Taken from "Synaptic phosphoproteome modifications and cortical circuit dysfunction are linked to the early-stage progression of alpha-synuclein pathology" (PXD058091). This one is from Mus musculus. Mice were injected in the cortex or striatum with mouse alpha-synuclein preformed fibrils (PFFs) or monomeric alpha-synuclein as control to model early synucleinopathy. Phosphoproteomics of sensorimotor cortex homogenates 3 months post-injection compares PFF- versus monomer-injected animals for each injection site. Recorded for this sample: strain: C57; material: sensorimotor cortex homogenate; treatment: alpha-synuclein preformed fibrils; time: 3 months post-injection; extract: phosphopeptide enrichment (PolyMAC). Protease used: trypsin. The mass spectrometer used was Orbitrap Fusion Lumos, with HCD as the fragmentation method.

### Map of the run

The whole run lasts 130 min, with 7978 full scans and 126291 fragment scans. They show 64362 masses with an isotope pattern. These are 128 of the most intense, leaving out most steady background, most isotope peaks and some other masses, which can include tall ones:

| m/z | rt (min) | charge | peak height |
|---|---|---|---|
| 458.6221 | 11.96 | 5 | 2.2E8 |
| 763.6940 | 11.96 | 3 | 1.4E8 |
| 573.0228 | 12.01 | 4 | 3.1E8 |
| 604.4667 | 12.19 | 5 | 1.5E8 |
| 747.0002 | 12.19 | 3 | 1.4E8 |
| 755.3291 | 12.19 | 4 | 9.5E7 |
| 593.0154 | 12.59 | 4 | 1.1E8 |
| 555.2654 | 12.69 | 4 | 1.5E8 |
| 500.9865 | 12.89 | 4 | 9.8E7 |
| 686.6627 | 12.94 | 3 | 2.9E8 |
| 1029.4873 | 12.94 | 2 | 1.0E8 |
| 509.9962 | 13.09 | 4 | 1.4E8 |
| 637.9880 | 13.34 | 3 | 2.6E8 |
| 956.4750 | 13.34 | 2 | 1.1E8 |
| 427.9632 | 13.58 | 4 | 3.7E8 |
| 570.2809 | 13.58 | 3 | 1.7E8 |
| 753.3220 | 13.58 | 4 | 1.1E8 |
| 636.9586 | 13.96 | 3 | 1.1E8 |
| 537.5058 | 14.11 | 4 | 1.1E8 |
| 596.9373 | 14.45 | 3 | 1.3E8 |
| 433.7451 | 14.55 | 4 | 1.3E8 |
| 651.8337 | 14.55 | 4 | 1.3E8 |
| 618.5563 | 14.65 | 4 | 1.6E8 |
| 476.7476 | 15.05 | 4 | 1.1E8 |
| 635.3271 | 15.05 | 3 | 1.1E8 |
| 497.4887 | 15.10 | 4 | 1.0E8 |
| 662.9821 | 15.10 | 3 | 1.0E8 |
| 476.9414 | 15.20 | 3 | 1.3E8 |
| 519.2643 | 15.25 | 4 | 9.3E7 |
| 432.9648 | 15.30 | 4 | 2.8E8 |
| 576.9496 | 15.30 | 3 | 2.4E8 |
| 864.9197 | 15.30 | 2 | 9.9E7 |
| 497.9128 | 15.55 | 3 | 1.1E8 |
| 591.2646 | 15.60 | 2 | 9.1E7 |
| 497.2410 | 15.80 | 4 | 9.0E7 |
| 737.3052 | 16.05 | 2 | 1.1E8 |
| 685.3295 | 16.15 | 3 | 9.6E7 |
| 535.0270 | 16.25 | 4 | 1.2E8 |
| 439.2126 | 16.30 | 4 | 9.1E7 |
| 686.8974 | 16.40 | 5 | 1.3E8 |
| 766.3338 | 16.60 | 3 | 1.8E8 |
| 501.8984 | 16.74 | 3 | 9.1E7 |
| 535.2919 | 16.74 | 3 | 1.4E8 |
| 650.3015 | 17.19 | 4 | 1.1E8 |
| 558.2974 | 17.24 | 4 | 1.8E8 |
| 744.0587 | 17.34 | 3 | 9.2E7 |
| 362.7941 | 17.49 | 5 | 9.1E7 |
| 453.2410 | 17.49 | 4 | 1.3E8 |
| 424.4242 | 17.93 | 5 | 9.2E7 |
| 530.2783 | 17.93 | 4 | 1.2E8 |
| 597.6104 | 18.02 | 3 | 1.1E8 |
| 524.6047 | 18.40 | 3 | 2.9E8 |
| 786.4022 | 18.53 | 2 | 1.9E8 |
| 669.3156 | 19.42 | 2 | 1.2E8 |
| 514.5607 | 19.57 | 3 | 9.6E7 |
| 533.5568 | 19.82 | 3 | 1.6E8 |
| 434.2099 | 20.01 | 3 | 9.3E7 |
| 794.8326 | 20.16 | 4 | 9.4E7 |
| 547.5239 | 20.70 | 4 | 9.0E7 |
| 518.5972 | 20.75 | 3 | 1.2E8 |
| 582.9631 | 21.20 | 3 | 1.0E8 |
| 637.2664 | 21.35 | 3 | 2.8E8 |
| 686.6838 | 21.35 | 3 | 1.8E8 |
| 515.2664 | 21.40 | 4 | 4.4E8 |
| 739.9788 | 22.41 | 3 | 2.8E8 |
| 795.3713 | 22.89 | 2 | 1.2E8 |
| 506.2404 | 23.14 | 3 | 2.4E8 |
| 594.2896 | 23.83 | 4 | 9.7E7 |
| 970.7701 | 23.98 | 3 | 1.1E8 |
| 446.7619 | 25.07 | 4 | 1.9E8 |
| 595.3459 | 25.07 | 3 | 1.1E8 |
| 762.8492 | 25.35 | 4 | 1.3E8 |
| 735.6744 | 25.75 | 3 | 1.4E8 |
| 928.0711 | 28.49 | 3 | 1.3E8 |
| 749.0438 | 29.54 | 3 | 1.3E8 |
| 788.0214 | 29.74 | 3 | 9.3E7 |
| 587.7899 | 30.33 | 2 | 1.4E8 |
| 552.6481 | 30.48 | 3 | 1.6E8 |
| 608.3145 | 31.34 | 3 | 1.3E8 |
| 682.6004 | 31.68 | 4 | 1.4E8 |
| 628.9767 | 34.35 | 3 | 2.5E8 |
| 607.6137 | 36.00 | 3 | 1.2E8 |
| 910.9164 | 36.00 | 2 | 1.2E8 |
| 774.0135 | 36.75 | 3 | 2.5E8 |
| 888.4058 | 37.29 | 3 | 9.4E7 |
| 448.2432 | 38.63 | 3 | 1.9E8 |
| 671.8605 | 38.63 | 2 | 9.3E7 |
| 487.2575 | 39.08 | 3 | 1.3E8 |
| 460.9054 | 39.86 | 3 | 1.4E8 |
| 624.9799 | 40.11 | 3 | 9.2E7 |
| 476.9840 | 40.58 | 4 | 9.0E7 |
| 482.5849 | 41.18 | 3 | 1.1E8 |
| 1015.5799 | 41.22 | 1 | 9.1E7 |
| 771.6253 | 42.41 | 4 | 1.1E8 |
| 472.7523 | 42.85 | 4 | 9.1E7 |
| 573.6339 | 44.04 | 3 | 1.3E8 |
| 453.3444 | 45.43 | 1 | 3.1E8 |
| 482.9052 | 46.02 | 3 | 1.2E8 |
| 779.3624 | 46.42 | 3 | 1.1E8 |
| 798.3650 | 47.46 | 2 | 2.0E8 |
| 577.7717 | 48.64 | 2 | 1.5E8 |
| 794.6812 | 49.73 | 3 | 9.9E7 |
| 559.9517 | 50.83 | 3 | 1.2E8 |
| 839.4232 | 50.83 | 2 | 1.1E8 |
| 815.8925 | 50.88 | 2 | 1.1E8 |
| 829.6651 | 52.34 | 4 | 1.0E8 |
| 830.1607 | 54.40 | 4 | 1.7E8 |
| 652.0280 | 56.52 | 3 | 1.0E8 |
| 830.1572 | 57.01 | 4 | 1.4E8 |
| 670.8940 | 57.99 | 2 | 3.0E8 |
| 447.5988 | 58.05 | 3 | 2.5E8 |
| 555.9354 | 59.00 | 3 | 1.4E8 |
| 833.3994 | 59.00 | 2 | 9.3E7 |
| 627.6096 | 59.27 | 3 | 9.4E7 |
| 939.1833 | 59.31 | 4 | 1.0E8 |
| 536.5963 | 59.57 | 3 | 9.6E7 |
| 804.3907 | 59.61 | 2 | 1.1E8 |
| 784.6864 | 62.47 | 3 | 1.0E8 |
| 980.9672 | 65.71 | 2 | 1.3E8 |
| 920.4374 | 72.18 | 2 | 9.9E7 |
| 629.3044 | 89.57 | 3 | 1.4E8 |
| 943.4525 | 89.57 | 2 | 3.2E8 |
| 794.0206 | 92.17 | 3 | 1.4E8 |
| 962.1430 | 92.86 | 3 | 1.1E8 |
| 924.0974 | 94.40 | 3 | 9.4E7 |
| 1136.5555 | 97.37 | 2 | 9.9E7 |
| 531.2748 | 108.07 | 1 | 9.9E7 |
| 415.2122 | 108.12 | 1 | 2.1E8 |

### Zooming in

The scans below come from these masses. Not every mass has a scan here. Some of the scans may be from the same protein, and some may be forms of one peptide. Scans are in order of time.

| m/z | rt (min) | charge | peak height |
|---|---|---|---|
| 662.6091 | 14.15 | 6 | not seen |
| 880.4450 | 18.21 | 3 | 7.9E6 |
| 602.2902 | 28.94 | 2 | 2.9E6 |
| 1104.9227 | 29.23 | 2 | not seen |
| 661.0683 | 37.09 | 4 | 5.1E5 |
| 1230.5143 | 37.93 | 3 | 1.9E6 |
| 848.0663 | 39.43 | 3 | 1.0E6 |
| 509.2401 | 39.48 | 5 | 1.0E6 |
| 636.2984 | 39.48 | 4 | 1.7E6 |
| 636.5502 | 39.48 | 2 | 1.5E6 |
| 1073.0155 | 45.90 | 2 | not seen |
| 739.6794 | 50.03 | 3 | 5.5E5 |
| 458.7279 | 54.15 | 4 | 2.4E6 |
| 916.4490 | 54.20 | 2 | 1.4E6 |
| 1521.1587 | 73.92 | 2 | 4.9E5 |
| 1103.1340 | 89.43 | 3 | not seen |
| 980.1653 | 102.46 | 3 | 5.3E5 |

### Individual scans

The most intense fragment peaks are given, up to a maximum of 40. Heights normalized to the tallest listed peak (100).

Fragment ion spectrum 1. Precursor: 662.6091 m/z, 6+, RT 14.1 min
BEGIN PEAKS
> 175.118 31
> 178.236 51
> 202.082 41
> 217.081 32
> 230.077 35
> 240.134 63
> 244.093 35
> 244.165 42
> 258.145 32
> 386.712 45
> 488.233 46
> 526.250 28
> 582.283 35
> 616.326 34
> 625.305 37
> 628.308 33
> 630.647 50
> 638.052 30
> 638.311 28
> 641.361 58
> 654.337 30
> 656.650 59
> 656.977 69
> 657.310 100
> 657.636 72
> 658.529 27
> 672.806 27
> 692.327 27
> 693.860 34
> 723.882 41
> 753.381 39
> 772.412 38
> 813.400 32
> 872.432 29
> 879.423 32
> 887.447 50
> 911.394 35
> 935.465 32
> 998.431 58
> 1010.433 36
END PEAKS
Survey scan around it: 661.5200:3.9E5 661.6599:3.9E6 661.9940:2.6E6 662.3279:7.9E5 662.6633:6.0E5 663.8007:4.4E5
Matched peaks: no assignments
Plausible peptides: no reliable match

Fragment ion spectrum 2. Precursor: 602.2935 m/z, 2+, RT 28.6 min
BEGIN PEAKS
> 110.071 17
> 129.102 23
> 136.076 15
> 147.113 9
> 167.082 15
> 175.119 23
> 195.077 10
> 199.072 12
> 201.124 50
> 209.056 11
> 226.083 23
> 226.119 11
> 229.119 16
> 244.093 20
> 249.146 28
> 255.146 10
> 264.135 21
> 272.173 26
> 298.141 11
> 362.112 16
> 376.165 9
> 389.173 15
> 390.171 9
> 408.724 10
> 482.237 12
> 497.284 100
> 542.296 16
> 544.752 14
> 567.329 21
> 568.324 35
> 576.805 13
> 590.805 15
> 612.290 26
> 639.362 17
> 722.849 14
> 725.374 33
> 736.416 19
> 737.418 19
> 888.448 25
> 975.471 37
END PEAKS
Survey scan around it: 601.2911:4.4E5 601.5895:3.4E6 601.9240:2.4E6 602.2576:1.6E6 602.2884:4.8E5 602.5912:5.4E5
Matched peaks: 175.119 -> y1; 612.290 -> y5; 725.374 -> y6; 888.448 -> y7; 975.471 -> y8; 229.119 -> b2; 298.141 -> b3-H2O; 201.124 -> a2; 110.071 -> Imm-H; 136.076 -> Imm-Y
Plausible peptides:
1. DLSYLDQGHR | secure
Source protein: Rho GTPase-activating protein 35 (Arhgap35, Q91YM2)

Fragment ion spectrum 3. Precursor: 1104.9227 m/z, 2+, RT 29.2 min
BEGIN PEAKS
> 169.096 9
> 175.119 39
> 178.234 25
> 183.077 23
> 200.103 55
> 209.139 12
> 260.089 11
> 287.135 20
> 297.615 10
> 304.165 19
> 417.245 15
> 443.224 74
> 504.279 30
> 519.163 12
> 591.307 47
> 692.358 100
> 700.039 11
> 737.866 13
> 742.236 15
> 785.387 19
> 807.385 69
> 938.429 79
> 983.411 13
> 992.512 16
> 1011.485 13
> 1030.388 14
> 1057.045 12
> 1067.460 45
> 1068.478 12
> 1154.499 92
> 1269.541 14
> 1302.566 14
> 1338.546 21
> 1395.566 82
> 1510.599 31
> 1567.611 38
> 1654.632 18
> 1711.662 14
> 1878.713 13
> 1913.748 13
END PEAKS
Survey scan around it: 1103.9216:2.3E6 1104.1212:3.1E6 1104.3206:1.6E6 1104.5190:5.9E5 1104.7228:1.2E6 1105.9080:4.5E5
Matched peaks: 175.119 -> y1; 304.165 -> y2; 417.245 -> y3; 504.279 -> y4; 591.307 -> y5; 692.358 -> y6; 807.385 -> y7; 938.429 -> y8; 1067.460 -> y9; 1154.499 -> y10; 200.103 -> b2; 287.135 -> b3; 1338.546 -> y12-H3PO4; 1395.566 -> y13-H3PO4; 183.077 -> b2-NH3
Plausible peptides:
1. AQSNGSGNGS(ph)DSEMDTSSLER | probable
Source protein: Rho GTPase-activating protein 35 (Arhgap35, Q91YM2)

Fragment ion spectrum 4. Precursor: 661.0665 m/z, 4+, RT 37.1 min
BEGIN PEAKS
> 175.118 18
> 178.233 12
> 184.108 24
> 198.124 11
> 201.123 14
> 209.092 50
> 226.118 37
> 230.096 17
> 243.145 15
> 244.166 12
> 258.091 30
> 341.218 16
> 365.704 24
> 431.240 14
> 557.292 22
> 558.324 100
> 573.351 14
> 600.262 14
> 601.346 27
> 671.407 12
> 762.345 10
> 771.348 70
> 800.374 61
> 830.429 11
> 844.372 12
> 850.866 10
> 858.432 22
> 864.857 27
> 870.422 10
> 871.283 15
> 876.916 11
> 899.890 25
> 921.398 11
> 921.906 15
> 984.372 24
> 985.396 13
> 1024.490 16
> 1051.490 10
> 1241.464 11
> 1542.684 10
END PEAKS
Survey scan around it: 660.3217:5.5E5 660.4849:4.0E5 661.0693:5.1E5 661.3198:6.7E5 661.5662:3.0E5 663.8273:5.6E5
Matched peaks: 558.324 -> y6; 671.407 -> y7; 771.348 -> y15++; 899.890 -> y17++; 600.262 -> y17+++; 800.374 -> y23+++; 243.145 -> b2; 365.704 -> b7++; 762.345 -> y15-H2O++; 226.118 -> b2-NH3; 230.096 -> internal PC(cam)-CO; 258.091 -> internal PC(cam); 431.240 -> internal PPVH; 601.346 -> internal PPVHGL
Plausible peptides:
1. NKPPVHGLPC(cam)PGGC(cam)SC(cam)DHIPGSGLK | probable
Source protein: SLIT and NTRK-like protein 1 (Slitrk1, Q810C1)

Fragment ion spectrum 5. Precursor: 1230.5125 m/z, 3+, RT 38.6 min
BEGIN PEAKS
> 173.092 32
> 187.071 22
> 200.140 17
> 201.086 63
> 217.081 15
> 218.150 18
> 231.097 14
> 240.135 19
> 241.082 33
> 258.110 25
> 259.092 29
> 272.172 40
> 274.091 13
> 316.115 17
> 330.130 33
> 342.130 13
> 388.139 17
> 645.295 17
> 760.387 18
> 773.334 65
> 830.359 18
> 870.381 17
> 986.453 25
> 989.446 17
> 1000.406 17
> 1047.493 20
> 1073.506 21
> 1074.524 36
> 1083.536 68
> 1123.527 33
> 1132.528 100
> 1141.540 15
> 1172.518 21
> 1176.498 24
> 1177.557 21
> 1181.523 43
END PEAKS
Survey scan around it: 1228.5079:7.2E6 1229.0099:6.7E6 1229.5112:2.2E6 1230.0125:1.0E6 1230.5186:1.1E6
Matched peaks: no assignments
Plausible peptides: no reliable match

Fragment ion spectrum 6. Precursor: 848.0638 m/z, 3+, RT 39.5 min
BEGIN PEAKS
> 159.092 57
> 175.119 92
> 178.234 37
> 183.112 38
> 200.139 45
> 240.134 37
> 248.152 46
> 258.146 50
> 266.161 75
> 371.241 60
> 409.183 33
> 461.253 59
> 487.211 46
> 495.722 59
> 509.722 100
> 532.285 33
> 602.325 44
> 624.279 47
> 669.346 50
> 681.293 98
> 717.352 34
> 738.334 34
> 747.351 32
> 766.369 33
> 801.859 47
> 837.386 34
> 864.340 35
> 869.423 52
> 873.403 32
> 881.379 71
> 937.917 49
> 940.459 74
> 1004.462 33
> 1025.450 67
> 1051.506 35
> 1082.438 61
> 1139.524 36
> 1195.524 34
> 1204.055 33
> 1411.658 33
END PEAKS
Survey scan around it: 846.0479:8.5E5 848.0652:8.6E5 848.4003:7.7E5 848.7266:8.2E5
Matched peaks: 461.253 -> y3; 532.285 -> y4; 669.346 -> y5; 869.423 -> y7; 940.459 -> y8; 1411.658 -> y12; 266.161 -> b2; 881.379 -> b7; 509.722 -> b8++; 681.293 -> b11++; 801.859 -> b13++; 837.386 -> b14++; 258.146 -> y2-NH3; 1051.506 -> y9-NH3; 248.152 -> b2-H2O; 864.340 -> b7-NH3; 409.183 -> internal AAEH; 159.092 -> Imm-W
Plausible peptides:
1. HKEENNEHLDDLQAAEHAWQK | secure
Source protein: Ubiquitin carboxyl-terminal hydrolase 8 (Usp8, Q80U87)

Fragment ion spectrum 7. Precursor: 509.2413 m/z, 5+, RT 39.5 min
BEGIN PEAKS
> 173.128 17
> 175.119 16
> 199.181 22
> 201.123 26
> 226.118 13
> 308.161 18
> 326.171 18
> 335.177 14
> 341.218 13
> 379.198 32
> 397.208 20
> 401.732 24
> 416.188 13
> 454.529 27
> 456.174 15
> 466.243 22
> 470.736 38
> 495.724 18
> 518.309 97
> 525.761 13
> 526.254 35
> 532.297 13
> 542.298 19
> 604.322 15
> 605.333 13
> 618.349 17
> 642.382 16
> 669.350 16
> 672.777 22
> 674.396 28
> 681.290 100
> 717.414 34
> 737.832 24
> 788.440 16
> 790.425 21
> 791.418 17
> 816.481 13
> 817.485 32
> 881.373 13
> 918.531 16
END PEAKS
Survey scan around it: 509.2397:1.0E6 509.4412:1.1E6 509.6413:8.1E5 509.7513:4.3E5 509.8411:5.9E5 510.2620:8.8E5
Same neutral mass as scan 6, at another charge and at about the same time. Recurring here: scan 6's b7, b11++ and y5.
Matched peaks: 669.350 -> y5; 335.177 -> y5++; 470.736 -> y8++; 881.373 -> b7; 416.188 -> b10+++; 681.290 -> b11++; 454.529 -> b11+++; 737.832 -> b12++; 525.761 -> y9-H2O++; 526.254 -> y9-NH3++; 672.777 -> b11-NH3++
Plausible peptides:
1. HKEENNEHLDDLQAAEHAWQK | probable
Source protein: Ubiquitin carboxyl-terminal hydrolase 8 (Usp8, Q80U87)

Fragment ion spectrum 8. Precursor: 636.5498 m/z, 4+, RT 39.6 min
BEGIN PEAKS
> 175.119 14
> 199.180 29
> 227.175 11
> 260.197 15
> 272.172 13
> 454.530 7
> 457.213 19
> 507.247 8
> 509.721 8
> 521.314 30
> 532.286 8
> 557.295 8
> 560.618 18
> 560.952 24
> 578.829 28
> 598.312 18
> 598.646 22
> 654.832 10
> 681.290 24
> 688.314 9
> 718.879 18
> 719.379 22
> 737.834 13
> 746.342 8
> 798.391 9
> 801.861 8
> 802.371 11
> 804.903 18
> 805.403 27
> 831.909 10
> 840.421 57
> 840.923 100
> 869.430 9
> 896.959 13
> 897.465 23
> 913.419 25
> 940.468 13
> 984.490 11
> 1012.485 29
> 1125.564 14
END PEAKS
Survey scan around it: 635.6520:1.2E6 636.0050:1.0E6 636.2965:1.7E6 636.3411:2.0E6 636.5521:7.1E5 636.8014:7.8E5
Matched peaks: 532.286 -> y4; 798.391 -> y6; 869.430 -> y7; 940.468 -> y8; 802.371 -> y20+++; 509.721 -> b8++; 681.290 -> b11++; 454.530 -> b11+++; 737.834 -> b12++; 801.861 -> b13++
Plausible peptides:
1. HKEENNEHLDDLQAAEHAWQK as its M+1 isotope | probable
Source protein: Ubiquitin carboxyl-terminal hydrolase 8 (Usp8, Q80U87)

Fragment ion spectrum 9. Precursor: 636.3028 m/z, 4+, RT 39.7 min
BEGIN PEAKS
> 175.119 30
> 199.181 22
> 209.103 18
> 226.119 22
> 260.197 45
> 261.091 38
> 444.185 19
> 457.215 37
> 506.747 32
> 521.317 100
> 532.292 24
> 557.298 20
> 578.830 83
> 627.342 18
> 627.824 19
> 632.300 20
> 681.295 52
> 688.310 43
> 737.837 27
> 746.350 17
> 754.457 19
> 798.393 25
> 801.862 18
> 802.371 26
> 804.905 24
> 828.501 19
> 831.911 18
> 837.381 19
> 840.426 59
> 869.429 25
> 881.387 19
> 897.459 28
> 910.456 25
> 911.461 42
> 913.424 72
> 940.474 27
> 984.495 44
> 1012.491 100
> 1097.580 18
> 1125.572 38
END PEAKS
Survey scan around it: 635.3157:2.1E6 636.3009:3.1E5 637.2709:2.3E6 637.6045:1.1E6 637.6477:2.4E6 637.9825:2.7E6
Same neutral mass as scan 7, at another charge and at about the same time. Recurring here: scan 7's b7, b11++ and b12++.
Matched peaks: 532.292 -> y4; 798.393 -> y6; 869.429 -> y7; 940.474 -> y8; 802.371 -> y20+++; 881.387 -> b7; 681.295 -> b11++; 737.837 -> b12++; 801.862 -> b13++; 837.381 -> b14++
Plausible peptides:
1. HKEENNEHLDDLQAAEHAWQK | probable
Source protein: Ubiquitin carboxyl-terminal hydrolase 8 (Usp8, Q80U87)

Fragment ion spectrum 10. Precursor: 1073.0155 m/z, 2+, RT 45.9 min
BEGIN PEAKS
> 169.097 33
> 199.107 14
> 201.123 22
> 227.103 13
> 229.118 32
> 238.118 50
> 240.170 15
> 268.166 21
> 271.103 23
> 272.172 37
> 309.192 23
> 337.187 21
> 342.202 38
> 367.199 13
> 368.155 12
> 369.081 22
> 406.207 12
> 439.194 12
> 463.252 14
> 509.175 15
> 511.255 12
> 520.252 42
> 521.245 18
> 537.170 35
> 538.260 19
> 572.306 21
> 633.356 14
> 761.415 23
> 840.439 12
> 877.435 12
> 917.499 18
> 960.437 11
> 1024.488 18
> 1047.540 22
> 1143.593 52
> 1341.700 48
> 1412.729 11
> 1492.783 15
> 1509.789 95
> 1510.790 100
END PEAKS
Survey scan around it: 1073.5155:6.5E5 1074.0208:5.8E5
Matched peaks: 463.252 -> y4; 633.356 -> y6; 761.415 -> y7; 917.499 -> y9; 1143.593 -> y11; 572.306 -> y11++; 1341.700 -> y13; 1412.729 -> y14; 1509.789 -> y15; 369.081 -> b3; 537.170 -> b5; 271.103 -> b3-H3PO4; 368.155 -> b4-H3PO4; 439.194 -> b5-H3PO4; 538.260 -> b6-H3PO4; 509.175 -> a5; 169.097 -> internal PA; 199.107 -> internal PT; 227.103 -> internal PE; 268.166 -> internal PAV; 367.199 -> internal PAPT; 1510.790 -> y15 isotope
Plausible peptides:
1. NSS(ph)PAVPAPTPEGVQAVNTTK | favoured
2. NS(ph)SPAVPAPTPEGVQAVNTTK | outside chance
Source protein: Treacle protein (Tcof1, O08784)

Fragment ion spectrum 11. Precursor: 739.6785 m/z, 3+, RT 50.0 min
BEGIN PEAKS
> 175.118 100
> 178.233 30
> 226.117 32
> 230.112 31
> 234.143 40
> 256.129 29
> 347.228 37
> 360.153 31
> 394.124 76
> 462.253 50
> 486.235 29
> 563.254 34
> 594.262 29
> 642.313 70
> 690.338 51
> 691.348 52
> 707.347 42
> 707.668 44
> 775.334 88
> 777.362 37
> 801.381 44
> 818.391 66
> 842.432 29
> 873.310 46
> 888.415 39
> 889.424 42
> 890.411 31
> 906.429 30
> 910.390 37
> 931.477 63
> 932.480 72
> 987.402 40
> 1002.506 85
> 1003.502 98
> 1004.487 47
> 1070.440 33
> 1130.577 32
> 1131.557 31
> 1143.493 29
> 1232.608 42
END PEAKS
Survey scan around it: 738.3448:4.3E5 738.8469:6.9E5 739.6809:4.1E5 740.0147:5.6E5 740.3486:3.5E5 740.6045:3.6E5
Matched peaks: 175.118 -> y1; 690.338 -> y5; 818.391 -> y6; 931.477 -> y7; 1002.506 -> y8; 1130.577 -> y9; 873.310 -> b7; 563.254 -> b5-H3PO4; 775.334 -> b7-H3PO4; 888.415 -> b8-H3PO4; 889.424 -> b8-H3PO4 isotope; 932.480 -> y7 isotope; 1003.502 -> y8 isotope
Plausible peptides:
1. RSYSS(ph)PDITQALQEEEKR | uncertain
2. RSYS(ph)SPDITQALQEEEKR | outside chance
3. RS(ph)YSSPDITQALQEEEKR | outside chance
Source protein: Ubiquitin carboxyl-terminal hydrolase 8 (Usp8, Q80U87)

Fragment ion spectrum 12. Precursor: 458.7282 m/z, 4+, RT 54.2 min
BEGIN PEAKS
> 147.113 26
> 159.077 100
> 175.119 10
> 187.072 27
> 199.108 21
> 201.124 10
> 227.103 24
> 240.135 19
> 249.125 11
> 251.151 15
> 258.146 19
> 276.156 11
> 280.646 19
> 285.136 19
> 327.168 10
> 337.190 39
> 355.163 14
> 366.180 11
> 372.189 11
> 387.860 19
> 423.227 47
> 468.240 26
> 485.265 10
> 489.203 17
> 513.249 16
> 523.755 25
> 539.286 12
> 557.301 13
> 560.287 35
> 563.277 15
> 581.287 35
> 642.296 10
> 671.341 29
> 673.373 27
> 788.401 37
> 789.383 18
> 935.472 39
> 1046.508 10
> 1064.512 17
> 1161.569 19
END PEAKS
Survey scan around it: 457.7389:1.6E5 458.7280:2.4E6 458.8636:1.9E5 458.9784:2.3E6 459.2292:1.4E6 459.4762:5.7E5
Matched peaks: 147.113 -> y1; 276.156 -> y2; 423.227 -> y3; 560.287 -> y4; 280.646 -> y4++; 673.373 -> y5; 337.190 -> y5++; 788.401 -> y6; 935.472 -> y7; 468.240 -> y7++; 1064.512 -> y8; 1161.569 -> y9; 581.287 -> y9++; 387.860 -> y9+++; 187.072 -> b2; 557.301 -> b5; 671.341 -> b6; 258.146 -> y2-H2O; 1046.508 -> y8-H2O; 523.755 -> y8-H2O++; 539.286 -> b5-H2O; 327.168 -> b6-H2O++; 159.077 -> a2; 199.108 -> internal PE-CO; 227.103 -> internal PE; 251.151 -> internal LH; 285.136 -> internal HF; 366.180 -> internal DLH; 372.189 -> internal KEN; 489.203 -> internal PEFD; 513.249 -> internal FDLH
Plausible peptides:
1. DAIKENPEFDLHFEK | secure
Source protein: Exocyst complex component 1 (Exoc1, Q8R3S6)

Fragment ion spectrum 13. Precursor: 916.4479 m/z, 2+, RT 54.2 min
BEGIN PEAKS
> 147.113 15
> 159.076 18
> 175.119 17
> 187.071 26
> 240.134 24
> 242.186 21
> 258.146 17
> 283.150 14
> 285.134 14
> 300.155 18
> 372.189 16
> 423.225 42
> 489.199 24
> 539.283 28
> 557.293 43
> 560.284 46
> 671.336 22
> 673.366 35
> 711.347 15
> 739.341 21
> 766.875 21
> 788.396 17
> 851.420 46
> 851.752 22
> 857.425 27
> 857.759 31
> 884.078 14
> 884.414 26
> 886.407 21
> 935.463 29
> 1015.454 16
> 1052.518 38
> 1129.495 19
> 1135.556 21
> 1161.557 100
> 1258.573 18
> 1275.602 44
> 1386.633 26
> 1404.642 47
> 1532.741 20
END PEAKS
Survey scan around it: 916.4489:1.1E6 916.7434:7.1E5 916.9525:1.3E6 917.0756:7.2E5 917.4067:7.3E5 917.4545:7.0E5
The same neutral mass as scan 12, at another charge and at about the same time. Shared peaks include that scan's b6, y1, y3, y4, y5, y6, y7 and y9.
Matched peaks: 147.113 -> y1; 423.225 -> y3; 560.284 -> y4; 673.366 -> y5; 788.396 -> y6; 935.463 -> y7; 1161.557 -> y9; 1275.602 -> y10; 1404.642 -> y11; 1532.741 -> y12; 766.875 -> y12++; 187.071 -> b2; 300.155 -> b3; 557.293 -> b5; 671.336 -> b6; 258.146 -> y2-H2O; 1258.573 -> y10-NH3; 1386.633 -> y11-H2O; 539.283 -> b5-H2O; 159.076 -> a2; 242.186 -> internal IK; 285.134 -> internal HF; 372.189 -> internal KEN; 489.199 -> internal PEFD; 739.341 -> internal PEFDLH
Plausible peptides:
1. DAIKENPEFDLHFEK | secure
Source protein: Exocyst complex component 1 (Exoc1, Q8R3S6)

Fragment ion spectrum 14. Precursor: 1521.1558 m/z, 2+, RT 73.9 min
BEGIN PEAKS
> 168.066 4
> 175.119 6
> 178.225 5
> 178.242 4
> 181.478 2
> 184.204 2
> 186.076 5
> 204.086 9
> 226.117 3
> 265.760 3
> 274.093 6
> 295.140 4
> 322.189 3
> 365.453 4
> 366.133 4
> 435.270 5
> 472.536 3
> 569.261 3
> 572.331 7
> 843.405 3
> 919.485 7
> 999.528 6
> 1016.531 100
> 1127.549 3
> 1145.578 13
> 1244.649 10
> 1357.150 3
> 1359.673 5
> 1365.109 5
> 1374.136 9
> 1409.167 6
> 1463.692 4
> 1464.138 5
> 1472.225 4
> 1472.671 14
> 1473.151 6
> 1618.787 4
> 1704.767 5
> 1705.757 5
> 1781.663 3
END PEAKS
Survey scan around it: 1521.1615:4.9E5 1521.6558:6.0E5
Matched peaks: 175.119 -> y1; 322.189 -> y2; 435.270 -> y3; 572.331 -> y4; 919.485 -> y7; 1016.531 -> y8; 1145.578 -> y9; 1244.649 -> y10; 1359.673 -> y11; 1704.767 -> y14; 1127.549 -> y9-H2O; 1365.109 -> y23-NH3++; 295.140 -> b4-H3PO4; 1705.757 -> y14 isotope
Plausible peptides:
1. AGS(ph)PLC(cam)NSNLQDSEEDVEPPSYHLFR | favoured
2. AGSPLC(cam)NS(ph)NLQDSEEDVEPPSYHLFR | outside chance
3. AGSPLC(cam)NSNLQDS(ph)EEDVEPPSYHLFR | outside chance
Source protein: Rho GTPase-activating protein 35 (Arhgap35, Q91YM2)

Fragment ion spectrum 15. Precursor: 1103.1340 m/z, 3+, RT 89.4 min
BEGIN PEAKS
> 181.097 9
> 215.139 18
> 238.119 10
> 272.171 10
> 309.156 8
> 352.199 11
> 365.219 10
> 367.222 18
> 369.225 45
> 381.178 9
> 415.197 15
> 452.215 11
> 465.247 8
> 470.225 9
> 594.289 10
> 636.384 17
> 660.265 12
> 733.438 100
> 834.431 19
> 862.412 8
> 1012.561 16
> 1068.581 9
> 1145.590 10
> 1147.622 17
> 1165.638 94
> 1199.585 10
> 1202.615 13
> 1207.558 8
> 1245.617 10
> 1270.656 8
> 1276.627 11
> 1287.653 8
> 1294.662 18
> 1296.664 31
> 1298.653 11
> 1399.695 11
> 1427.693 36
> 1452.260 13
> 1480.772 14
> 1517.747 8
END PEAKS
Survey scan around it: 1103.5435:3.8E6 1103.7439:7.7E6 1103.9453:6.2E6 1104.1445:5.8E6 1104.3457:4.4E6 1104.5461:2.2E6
Matched peaks: 272.171 -> y2; 1012.561 -> y9
Plausible peptides:
1. S(ph)MSSSPWMPQDGFDPSDYAEPMDAVVKPR | outside chance
2. SMSSS(ph)PWMPQDGFDPSDYAEPMDAVVKPR | outside chance
3. SMSSSPWMPQDGFDPS(ph)DYAEPMDAVVKPR | outside chance
Source protein: Rho GTPase-activating protein 35 (Arhgap35, Q91YM2), if the peptide is right

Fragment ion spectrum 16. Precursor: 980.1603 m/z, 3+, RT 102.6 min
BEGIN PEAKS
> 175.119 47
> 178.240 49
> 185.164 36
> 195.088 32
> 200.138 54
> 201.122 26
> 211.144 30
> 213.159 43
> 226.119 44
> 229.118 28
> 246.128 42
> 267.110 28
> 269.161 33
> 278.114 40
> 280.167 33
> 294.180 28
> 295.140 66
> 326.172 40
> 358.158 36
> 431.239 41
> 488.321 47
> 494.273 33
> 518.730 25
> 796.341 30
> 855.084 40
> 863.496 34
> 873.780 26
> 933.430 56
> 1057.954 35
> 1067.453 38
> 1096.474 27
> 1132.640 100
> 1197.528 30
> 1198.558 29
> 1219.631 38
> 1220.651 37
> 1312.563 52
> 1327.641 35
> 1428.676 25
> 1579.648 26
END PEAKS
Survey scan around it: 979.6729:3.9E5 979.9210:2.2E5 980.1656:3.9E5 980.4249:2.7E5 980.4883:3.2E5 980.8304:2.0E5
Matched peaks: 175.119 -> y1; 488.321 -> y4; 863.496 -> y7; 1132.640 -> y10; 213.159 -> b2; 1327.641 -> b13; 1428.676 -> b14; 185.164 -> a2
Plausible peptides:
1. VLEASPGRPSSMDTPLS(ph)PTAFIDSILR as its M+1 isotope | probable
Source protein: Heat shock factor protein 1 (Hsf1, P38532)

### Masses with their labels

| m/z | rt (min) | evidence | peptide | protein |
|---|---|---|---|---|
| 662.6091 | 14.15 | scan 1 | unknown | - |
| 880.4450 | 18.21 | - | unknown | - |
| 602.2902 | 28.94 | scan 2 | DLSYLDQGHR | Arhgap35 |
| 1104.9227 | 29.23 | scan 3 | AQSNGSGNGS(ph)DSEMDTSSLER | Arhgap35 |
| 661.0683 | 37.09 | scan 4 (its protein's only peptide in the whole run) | NKPPVHGLPC(cam)PGGC(cam)SC(cam)DHIPGSGLK | Slitrk1 (rests on one peptide) |
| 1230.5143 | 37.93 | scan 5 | unknown | - |
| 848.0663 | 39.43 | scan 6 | HKEENNEHLDDLQAAEHAWQK | Usp8 |
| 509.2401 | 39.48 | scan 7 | HKEENNEHLDDLQAAEHAWQK | Usp8 |
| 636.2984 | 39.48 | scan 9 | HKEENNEHLDDLQAAEHAWQK | Usp8 |
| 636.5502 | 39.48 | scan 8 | HKEENNEHLDDLQAAEHAWQK as its M+1 isotope | Usp8 |
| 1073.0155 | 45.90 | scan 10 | NSS(ph)PAVPAPTPEGVQAVNTTK (site uncertain) | Tcof1 |
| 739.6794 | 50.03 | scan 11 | RSYSS(ph)PDITQALQEEEKR (site uncertain) | Usp8 |
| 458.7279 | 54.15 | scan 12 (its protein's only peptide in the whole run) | DAIKENPEFDLHFEK | Exoc1 (rests on one peptide) |
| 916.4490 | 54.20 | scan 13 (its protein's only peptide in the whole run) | DAIKENPEFDLHFEK | Exoc1 (rests on one peptide) |
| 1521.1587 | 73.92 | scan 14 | AGS(ph)PLC(cam)NSNLQDSEEDVEPPSYHLFR (site uncertain) | Arhgap35 |
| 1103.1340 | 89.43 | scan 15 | S(ph)MSSSPWMPQDGFDPSDYAEPMDAVVKPR (only a guess) | Arhgap35, if the peptide is right |
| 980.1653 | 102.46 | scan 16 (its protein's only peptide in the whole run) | VLEASPGRPSSMDTPLS(ph)PTAFIDSILR as its M+1 isotope | Hsf1 (rests on one peptide) |

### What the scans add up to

- Scans 2, 3 and 14: 3 peptides of Rho GTPase-activating protein 35 (Arhgap35, Q91YM2). These scans cover residues 973-998, 1055-1064 and 1125-1145 of its 1499 residues. Scan 15 may belong here too.
- Scans 6, 7, 8, 9 and 11: 2 peptides of Ubiquitin carboxyl-terminal hydrolase 8 (Usp8, Q80U87). These scans cover residues 677-694 and 855-875 of its 1080 residues.